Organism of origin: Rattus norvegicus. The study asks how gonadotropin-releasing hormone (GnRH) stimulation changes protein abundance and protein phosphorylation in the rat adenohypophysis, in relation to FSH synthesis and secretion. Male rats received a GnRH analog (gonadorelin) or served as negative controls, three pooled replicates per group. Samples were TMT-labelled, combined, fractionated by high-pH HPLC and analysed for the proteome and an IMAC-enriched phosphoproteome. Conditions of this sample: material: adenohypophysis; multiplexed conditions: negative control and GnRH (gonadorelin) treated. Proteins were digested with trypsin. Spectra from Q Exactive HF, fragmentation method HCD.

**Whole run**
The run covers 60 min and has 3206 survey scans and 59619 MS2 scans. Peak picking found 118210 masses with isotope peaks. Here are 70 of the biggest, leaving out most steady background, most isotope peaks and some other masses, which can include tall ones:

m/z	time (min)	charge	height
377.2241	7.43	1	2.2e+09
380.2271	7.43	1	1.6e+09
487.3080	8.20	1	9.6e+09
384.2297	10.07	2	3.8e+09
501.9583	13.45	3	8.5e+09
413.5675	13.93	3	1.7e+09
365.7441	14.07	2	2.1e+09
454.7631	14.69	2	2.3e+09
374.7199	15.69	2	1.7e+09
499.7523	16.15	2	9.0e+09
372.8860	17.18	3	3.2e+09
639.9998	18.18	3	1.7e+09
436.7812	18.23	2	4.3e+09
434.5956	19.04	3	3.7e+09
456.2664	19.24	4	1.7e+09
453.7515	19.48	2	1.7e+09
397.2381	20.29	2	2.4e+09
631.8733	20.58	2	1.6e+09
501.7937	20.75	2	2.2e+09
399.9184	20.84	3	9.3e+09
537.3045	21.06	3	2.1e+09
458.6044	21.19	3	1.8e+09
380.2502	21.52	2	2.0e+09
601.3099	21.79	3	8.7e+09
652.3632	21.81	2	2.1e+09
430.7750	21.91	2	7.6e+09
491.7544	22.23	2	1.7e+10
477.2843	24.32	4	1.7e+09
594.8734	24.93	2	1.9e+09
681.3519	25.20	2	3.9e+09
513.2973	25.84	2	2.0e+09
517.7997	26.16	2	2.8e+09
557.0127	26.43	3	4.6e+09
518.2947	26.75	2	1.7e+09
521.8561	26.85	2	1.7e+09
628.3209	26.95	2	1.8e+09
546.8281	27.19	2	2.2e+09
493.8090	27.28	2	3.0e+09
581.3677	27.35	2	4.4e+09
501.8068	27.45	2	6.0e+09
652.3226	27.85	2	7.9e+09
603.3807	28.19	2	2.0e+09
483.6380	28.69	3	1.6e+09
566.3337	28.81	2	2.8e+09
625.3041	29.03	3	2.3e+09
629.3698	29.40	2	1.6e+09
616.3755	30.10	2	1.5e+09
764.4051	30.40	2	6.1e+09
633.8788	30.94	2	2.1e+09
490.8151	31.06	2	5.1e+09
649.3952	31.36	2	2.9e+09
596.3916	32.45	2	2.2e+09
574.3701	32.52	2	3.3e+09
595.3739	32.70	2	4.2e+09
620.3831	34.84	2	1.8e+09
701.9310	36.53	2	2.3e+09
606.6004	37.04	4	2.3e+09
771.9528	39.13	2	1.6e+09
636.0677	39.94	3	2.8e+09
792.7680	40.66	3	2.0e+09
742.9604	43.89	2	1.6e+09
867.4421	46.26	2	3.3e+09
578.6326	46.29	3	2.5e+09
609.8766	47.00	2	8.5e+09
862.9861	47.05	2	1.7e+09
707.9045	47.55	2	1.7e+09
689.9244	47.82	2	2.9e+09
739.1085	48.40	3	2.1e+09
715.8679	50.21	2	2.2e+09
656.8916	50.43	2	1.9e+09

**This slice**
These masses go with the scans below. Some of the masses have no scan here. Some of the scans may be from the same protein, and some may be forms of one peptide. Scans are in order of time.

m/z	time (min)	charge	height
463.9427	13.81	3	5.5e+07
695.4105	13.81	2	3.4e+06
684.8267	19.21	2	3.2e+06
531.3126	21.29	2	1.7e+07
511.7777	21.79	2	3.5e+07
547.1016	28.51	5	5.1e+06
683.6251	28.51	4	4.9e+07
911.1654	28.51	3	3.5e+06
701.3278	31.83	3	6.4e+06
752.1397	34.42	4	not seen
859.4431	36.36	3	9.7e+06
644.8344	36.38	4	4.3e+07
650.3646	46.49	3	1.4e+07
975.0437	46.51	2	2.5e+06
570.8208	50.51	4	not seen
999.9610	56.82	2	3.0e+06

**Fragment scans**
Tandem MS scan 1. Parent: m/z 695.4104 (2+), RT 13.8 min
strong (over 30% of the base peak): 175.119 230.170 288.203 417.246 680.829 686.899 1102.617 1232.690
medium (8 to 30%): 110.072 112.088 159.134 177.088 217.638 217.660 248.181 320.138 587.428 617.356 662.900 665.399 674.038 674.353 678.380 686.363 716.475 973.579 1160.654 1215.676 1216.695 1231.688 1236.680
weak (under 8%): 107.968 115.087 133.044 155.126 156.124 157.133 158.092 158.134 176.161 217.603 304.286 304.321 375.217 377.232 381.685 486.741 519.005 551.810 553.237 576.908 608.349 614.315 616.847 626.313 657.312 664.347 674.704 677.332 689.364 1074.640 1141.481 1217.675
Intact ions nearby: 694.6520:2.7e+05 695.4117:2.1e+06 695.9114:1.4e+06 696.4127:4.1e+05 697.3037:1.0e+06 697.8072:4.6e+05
Possible identities: {"[TMT6plex]-K[TMT6plex]EQEELR": "85%"}
Peak assignments: y2 288.203, precursor-NH3++ 686.899, y1 175.119, b5 1102.617, intact tag 230.170, y3 417.246, y5 674.353, b4 973.579, b2 716.475, b1 587.428, Imm-R-NH3 112.088, b6++ 608.349, y5-NH3 657.312, b5++ 551.810, y1-NH3 158.092

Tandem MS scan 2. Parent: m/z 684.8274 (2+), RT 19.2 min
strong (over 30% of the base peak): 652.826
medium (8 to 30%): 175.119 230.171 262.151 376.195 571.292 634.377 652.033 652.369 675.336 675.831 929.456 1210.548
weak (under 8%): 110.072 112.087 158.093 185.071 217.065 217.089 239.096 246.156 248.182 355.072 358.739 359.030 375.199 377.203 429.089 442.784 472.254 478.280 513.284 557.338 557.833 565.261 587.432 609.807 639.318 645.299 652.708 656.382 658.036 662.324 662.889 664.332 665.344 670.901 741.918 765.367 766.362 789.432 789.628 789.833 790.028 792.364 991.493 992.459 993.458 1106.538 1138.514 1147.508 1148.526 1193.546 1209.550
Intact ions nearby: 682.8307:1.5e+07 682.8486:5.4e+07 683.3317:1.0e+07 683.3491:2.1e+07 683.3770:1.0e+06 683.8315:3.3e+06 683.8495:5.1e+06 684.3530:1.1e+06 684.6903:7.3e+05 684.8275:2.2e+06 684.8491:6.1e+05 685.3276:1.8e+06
Possible identities: {"[TMT6plex]-M[Oxidation]AEFGPDSGGR": "99%"}
Peak assignments: precursor-CH4SO++ 652.826, y4 376.195, y1 175.119, intact tag 230.171, precursor-H2O++ 675.831, b7-CH4SO 929.456, b7 993.458, y10 992.459, b1 377.203, y1-NH3 158.093, y8 792.364, Imm-R-NH3 112.087, y7 645.299

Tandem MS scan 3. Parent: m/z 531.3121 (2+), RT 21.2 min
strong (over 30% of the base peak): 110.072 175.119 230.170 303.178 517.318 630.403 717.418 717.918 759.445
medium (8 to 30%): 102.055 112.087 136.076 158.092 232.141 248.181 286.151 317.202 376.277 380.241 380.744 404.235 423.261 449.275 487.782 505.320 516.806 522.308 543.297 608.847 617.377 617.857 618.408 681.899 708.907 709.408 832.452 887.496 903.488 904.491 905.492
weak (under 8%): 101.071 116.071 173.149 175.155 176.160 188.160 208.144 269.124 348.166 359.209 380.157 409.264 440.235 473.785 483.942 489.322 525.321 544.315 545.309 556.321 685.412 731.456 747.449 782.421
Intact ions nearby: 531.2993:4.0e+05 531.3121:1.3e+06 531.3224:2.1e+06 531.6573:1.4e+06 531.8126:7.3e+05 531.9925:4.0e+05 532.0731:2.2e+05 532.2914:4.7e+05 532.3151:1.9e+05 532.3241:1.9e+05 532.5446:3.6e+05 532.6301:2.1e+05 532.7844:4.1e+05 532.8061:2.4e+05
Possible identities: {"[TMT6plex]-SSILEQR": "65%", "[TMT6plex]-SSLLEQR": "35%"}
Peak assignments (first sequence): intact tag 230.170, y2 303.178, y1 175.119, b5 759.445, b3 517.318, b4 630.403, y1-NH3 158.092, Imm-R-NH3 112.087, y2-NH3 286.151, b1 317.202, b2 404.235, precursor-H2O++ 522.308, Imm-E 102.055, b6 887.496, Imm-Q 101.071, a3 489.322, y4 545.309

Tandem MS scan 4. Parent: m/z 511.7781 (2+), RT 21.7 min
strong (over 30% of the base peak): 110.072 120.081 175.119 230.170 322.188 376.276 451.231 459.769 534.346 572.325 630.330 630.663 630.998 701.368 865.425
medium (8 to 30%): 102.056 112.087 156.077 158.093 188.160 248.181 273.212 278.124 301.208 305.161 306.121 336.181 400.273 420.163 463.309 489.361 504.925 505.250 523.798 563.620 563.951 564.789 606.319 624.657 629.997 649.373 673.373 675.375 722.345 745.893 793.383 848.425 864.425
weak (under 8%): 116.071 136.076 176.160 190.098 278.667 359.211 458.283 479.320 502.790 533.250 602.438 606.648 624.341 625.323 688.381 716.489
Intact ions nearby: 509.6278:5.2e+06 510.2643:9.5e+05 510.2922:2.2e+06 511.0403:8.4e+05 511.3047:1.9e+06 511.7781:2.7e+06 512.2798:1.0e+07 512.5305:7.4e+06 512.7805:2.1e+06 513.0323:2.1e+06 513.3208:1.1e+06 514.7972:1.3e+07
Possible identities: {"[TMT6plex]-AVGDEFR": "95%"}
Peak assignments: intact tag 230.170, y2 322.188, b4 572.325, y1 175.119, b5 701.368, y3 451.231, Imm-F 120.081, y1-NH3 158.093, b1 301.208, y2-NH3 305.161, a5 673.373, b2 400.273, a1 273.212, Imm-R-NH3 112.087, y6 722.345, Imm-E 102.056

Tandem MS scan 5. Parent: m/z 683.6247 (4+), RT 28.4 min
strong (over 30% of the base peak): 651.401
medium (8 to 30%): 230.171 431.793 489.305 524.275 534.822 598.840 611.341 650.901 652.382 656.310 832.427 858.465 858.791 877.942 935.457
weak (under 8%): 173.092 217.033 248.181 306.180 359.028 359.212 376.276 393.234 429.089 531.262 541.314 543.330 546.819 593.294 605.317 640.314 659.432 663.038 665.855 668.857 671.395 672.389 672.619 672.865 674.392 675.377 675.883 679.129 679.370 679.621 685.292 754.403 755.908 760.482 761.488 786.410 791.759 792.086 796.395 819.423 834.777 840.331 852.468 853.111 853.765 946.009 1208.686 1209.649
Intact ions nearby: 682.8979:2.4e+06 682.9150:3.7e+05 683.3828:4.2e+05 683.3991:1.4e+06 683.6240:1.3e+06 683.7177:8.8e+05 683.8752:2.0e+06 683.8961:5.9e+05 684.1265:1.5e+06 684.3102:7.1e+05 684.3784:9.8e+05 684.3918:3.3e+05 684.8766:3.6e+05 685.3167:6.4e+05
Possible identities: {"[TMT6plex]-ELAQIAGRPTEDEDDK[TMT6plex]EK[TMT6plex]": "99%"}
Peak assignments: intact tag 230.171, y3++ 431.793, y4++ 489.305, y10++ 832.427, b8++ 534.822, b14++ 877.942, b15++ 935.457, y6++ 611.341, b12++ 755.908, y1 376.276, b4 671.395, y17+++ 13C 792.086, precursor-NH3++++ 13C 679.621, b1 359.212, y7++ 668.857, precursor-NH3++++ 679.370, y17+++ 791.759, b3 543.330, y5++ 546.819

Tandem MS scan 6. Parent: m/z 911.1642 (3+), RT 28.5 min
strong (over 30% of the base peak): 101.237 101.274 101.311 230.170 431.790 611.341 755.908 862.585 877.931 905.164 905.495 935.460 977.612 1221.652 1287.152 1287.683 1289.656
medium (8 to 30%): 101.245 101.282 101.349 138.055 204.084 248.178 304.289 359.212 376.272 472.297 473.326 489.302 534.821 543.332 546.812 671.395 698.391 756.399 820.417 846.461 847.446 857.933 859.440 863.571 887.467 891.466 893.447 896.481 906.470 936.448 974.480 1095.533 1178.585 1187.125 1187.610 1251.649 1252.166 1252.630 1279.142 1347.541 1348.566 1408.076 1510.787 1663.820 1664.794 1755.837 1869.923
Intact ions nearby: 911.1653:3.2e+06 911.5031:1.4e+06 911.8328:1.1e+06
The same neutral mass as scan 5, in a different charge state and at about the same time. The peaks in common include that scan's b12++, b14++, b15++, y1, y3++, y4++, y5++ and y6++.
Possible identities: {"[TMT6plex]-ELAQIAGRPTEDEDDK[TMT6plex]EK[TMT6plex]": "99%"}
Peak assignments: precursor-NH3+++ 905.495, b12++ 755.908, y3 862.585, b15++ 935.460, precursor-H2O+++ 905.164, y3++ 431.790, intact tag 230.170, y6++ 611.341, y4 977.612, b14++ 877.931, y6 1221.652, y1 376.272, b8++ 534.821, y4++ 489.302, b11++ 698.391, b4 671.395, b1 359.212, b12 1510.787, b2 472.297, b3 543.332, y17++ 1187.125, b15 1869.923, b13++ 820.417, y10 1663.820, b17++ 1178.585, y5++ 546.812

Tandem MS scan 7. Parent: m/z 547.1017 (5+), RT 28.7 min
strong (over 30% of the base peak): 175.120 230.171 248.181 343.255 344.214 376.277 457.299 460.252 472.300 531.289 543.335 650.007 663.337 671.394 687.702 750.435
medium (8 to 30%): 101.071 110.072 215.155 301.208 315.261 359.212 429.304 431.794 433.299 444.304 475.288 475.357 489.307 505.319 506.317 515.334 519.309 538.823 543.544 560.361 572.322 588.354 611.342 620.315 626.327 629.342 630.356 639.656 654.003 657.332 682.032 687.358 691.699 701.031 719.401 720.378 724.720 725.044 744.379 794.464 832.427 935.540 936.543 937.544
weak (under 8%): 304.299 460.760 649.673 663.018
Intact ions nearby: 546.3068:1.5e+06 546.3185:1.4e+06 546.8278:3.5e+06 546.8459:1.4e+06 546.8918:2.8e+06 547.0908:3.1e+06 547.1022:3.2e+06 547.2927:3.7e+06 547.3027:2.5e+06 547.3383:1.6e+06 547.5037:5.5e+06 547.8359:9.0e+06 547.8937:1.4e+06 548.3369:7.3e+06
The same neutral mass as scan 6, in a different charge state and at about the same time. The peaks in common include that scan's b1, b2, b3, b4, y1, y3++, y4++ and y6++.
Possible identities: {"[TMT6plex]-ELAQIAGRPTEDEDDK[TMT6plex]EK[TMT6plex]": "99%"}
Peak assignments: y13+++ 650.007, intact tag 230.171, b3 543.335, y14+++ 687.702, b4 671.394, b2 472.300, y1 376.277, y12+++ 626.327, b1 359.212, Imm-Q 101.071, y3++ 431.794, y4++ 489.307, y10++ 832.427, y6++ 611.342, a2 444.304, y2 505.319

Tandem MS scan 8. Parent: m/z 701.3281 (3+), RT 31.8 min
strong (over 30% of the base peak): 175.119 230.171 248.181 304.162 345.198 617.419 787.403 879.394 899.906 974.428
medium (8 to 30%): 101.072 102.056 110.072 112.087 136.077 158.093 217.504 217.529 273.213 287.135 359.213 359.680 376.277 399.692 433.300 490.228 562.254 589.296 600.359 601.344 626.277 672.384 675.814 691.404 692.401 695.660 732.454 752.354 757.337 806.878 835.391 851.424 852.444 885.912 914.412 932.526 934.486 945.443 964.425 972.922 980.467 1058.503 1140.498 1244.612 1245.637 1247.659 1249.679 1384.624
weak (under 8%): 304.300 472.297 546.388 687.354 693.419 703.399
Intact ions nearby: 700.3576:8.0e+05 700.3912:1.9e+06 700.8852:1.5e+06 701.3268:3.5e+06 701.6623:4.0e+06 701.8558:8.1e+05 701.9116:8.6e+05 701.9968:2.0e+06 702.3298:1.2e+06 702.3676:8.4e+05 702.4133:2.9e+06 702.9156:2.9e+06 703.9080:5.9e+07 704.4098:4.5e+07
Possible identities: {"[TMT6plex]-N[Deamidated]GC[Carbamidomethyl]RPFC[Carbamidomethyl]EVYVGEER": "99%"}
Peak assignments: b1 345.198, y2 304.162, y14++ 879.394, y1 175.119, intact tag 230.171, b13++ 899.906, b10++ 757.337, b4++ 359.680, Imm-Y 136.077, b14++ 964.425, y6 752.354, y11 1384.624, b12++ 835.391, y7 851.424, b9++ 675.814, b11++ 806.878, y4 490.228, b8++ 626.277, y1-NH3 158.093, y8 980.467, y9 1140.498, y5 589.296, Imm-E 102.056, b5-NH3++ 399.692, Imm-R-NH3 112.087, y2-NH3 287.135, b3 562.254, precursor-NH3+++ 695.660, b6-NH3 945.443

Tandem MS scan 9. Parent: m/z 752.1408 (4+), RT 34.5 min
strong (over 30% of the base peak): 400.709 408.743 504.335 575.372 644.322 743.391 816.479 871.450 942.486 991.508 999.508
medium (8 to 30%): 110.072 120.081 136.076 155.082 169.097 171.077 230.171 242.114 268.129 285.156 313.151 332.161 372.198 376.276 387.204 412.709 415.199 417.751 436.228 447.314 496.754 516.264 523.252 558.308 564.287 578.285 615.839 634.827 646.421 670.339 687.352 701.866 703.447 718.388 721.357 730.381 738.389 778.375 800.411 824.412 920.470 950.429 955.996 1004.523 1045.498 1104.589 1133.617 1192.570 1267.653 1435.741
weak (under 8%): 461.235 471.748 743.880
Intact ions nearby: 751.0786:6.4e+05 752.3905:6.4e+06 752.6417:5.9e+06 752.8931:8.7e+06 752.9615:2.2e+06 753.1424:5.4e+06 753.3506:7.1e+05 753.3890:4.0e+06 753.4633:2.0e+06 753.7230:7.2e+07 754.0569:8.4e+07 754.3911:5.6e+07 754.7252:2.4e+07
Possible identities: none found

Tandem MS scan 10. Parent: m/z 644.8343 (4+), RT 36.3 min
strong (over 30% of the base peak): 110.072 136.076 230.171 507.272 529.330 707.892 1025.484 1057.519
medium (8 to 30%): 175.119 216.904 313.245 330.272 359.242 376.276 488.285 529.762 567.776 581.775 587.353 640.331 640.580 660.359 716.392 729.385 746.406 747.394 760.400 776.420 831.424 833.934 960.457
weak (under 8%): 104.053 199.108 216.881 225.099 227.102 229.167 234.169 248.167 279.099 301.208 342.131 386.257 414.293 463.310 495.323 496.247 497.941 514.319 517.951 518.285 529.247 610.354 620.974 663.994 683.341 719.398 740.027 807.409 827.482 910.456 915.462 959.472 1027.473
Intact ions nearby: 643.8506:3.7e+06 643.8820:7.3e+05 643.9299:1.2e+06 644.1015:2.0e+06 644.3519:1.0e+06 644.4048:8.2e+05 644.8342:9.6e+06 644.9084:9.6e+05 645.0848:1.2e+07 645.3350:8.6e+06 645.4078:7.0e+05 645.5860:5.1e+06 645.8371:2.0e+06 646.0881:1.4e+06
Possible identities: {"[TMT6plex]-ALDMSYDHK[TMT6plex]PEDEVELAR": "99%"}
Peak assignments: intact tag 230.171, y9 1057.519, Imm-H 110.072, b7 1025.484, Imm-Y 136.076, b9+++ 507.272, y10++ 707.892, b5 747.394, b8++ 581.775, b4 660.359, y11++ 776.420, b9++ 760.400, y1 175.119, y7 831.424, y6 716.392, y12++ 833.934, y4 488.285, y5 587.353, precursor-H2O++++ 640.331, b5-H2O 729.385, precursor-NH3++++ 640.580, y3 359.242, y8 960.457, Imm-M 104.053, y15+++ 683.341, y11+++ 13C 518.285, b12+++ 620.974, internal HK[TMT6plex] 495.323, y11+++ 517.951, b13+++ 663.994, internal PE 227.102, y13++ 915.462, b2 414.293, b6 910.456, internal PE-CO 199.108, b1 301.208, b15+++ 740.027, a5 719.398, internal DHK[TMT6plex] 610.354, internal YD 279.099, internal PED 342.131

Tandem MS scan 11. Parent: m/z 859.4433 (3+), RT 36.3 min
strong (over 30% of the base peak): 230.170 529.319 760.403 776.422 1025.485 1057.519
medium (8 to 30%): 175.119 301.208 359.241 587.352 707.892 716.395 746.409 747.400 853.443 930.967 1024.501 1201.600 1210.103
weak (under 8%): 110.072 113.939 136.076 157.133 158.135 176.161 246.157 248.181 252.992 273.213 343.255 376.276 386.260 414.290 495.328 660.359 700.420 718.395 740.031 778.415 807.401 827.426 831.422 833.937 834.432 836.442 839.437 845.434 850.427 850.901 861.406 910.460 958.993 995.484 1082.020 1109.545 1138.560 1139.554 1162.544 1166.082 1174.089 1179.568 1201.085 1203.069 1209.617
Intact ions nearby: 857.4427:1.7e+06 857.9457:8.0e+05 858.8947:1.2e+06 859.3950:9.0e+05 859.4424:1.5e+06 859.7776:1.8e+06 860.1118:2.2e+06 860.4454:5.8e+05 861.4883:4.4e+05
The same neutral mass as scan 10, at another charge and at about the same time. Recurring here: scan 10's y3, y5, y6, y7, y9, y10++, y11++ and y12++.
Possible identities: {"[TMT6plex]-ALDMSYDHK[TMT6plex]PEDEVELAR": "99%"}
Peak assignments: y11++ 776.422, b7 1025.485, y9 1057.519, b9++ 760.403, intact tag 230.170, b3 529.319, y1 175.119, y6 716.395, precursor-H2O+++ 853.443, y15++ 1024.501, b12++ 930.967, y10++ 707.892, b1 301.208, y3 359.241, y5 587.352, b17++ 1201.600, b5 747.400, b15++ 1109.545, b2 414.290, internal HK[TMT6plex] 495.328, y7 831.422, b4 660.359, Imm-H 110.072, b8 1162.544, a1 273.213, y12++ 13C 834.432, b13++ 995.484, y17++ 1138.560, y14++ 958.993, y16++ 1082.020, y12++ 833.937, b6 910.460, b16++ 1166.082, y2 246.157, Imm-Y 136.076

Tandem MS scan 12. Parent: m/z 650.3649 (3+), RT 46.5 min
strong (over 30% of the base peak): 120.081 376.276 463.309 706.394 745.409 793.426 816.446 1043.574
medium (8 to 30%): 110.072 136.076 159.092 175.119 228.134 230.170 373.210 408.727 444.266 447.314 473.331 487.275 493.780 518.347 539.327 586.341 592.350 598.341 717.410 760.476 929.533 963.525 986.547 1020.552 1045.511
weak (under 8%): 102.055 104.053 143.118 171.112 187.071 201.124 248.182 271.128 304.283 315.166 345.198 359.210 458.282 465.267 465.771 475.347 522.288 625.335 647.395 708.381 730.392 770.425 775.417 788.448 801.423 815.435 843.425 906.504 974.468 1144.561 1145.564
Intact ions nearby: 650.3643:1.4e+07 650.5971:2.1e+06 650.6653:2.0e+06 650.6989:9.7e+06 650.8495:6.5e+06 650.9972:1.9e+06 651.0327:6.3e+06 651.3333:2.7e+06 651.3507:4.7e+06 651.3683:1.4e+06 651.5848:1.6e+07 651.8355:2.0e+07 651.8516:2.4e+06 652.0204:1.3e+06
Possible identities: {"[TMT6plex]-DVPGFAIGGLSGGESK[TMT6plex]": "99%"}
Peak assignments: b6 816.446, y6 793.426, y5 706.394, y1 376.276, y2 463.309, Imm-F 120.081, b9 1043.574, b5 745.409, intact tag 230.170, b2 444.266, b4 598.341, b7 929.533, y3 592.350, y9 1020.552, internal IGG 228.134, a5 717.410, b8 986.547, y8 963.525, y7 906.504, b1 345.198, y6-H2O 775.417, internal IG 171.112, Imm-E 102.055, a6 788.448, internal LS 201.124, internal GGLS 315.166, internal IG-CO 143.118, internal GE 187.071

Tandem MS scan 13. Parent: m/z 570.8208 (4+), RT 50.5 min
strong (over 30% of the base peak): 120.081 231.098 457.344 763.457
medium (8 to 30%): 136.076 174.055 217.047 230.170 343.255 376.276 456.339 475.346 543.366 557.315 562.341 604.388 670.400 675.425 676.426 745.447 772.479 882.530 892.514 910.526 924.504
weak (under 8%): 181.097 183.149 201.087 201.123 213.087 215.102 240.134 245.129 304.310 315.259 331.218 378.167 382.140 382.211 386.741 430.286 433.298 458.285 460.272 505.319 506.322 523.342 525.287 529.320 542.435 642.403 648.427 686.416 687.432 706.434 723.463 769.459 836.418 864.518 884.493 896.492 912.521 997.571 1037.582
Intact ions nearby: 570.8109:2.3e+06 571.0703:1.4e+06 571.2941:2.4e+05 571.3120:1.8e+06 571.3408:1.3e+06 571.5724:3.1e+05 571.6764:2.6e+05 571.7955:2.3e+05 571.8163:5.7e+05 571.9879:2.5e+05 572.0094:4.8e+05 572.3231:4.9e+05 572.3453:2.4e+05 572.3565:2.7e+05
Possible identities: {"[TMT6plex]-TPEIVDLYSNFPIGEK[TMT6plex]": "99%"}
Peak assignments: Imm-F 120.081, y1 376.276, y3 562.341, b3 557.315, Imm-Y 136.076, y4 675.425, y5 772.479, b4 670.400, intact tag 230.170, b6 884.493, b1 331.218, y5++ 386.741, b7 997.571, y2 505.319, a4 642.403, b5 769.459, a3 529.320, y6++ 460.272

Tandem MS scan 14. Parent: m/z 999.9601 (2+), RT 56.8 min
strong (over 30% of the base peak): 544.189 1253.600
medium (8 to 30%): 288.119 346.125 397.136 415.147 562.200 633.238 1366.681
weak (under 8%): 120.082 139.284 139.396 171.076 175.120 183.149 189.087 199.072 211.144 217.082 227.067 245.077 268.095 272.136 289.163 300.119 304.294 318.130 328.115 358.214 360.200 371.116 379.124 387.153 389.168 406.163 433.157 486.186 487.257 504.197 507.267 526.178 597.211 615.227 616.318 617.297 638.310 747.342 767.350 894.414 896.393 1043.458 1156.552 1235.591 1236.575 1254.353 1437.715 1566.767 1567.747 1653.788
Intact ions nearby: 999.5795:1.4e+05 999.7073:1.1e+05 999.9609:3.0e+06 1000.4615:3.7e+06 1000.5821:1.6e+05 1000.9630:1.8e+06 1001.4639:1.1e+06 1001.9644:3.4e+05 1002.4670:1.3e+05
Possible identities: {"[Acetyl]-SDTSEAIPIFEEMFANR": "99%"}
Peak assignments: y10 1253.600, b5-H2O 544.189, b4-H2O 415.147, b3 346.125, b6 633.238, b5 562.200, internal SEA 288.119, y11 1366.681, b4 433.157, b3-H2O 328.115, b6-H2O 615.227, a3 318.130, y8 1043.458, y5 638.310, y12 1437.715, internal TS 189.087, y6 767.350, b2-H2O 227.067, a2 217.082, y10-NH3 1236.575, y1 175.120, y7 896.393, y4 507.267, internal IP-CO 183.149, y3 360.200, internal IP 211.144, internal PIFEEM 747.342, y2 289.163, internal TS-H2O 171.076, b2 245.077, internal TSEA 389.168, internal PIFE 487.257, y9 1156.552, y13 1566.767, y10-H2O 1235.591, y14 1653.788, internal FEE 406.163, y2-NH3 272.136, internal PIF 358.214, Imm-F 120.082

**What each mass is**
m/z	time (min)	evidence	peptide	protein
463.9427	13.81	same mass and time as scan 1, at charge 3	[TMT6plex]-K[TMT6plex]EQEELR	Pofut2
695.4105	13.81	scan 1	[TMT6plex]-K[TMT6plex]EQEELR	Pofut2
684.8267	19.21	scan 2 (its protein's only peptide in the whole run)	[TMT6plex]-M[Oxidation]AEFGPDSGGR	Yeats4 (rests on one peptide)
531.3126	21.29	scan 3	[TMT6plex]-SSILEQR (I or L uncertain)	Qtrt1
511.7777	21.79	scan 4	[TMT6plex]-AVGDEFR	Pofut2
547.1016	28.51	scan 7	[TMT6plex]-ELAQIAGRPTEDEDDK[TMT6plex]EK[TMT6plex]	Ppm1g
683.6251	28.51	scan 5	[TMT6plex]-ELAQIAGRPTEDEDDK[TMT6plex]EK[TMT6plex]	Ppm1g
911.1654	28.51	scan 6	[TMT6plex]-ELAQIAGRPTEDEDDK[TMT6plex]EK[TMT6plex]	Ppm1g
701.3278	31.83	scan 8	[TMT6plex]-N[Deamidated]GC[Carbamidomethyl]RPFC[Carbamidomethyl]EVYVGEER	Gak
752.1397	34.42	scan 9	unknown	-
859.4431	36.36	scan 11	[TMT6plex]-ALDMSYDHK[TMT6plex]PEDEVELAR	Ppm1g
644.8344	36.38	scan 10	[TMT6plex]-ALDMSYDHK[TMT6plex]PEDEVELAR	Ppm1g
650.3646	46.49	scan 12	[TMT6plex]-DVPGFAIGGLSGGESK[TMT6plex]	Qtrt1
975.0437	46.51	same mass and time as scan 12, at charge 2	[TMT6plex]-DVPGFAIGGLSGGESK[TMT6plex]	Qtrt1
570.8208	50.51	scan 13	[TMT6plex]-TPEIVDLYSNFPIGEK[TMT6plex]	Gak
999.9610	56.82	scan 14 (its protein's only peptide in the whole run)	[Acetyl]-SDTSEAIPIFEEMFANR	Ramac (rests on one peptide)

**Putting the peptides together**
- Scans 1 and 4: 2 peptides of GDP-fucose protein O-fucosyltransferase 2 (Pofut2, D3ZUN5). These scans cover residues 362-368 and 451-457 of its 543 residues.
- Scans 3 and 12: 2 peptides of Queuine tRNA-ribosyltransferase catalytic subunit 1 (Qtrt1, Q4QR99). These scans cover residues 221-236 and 362-368 of its 403 residues.
- Scans 5, 6, 7, 10 and 11: 2 peptides of Protein phosphatase 1G (Ppm1g, F1LNI5). These scans cover residues 113-130 and 356-373 of its 542 residues.
- Scans 8 and 13: 2 peptides of Cyclin-G-associated kinase (Gak, P97874). These scans cover residues 228-243 and 591-605 of its 1305 residues.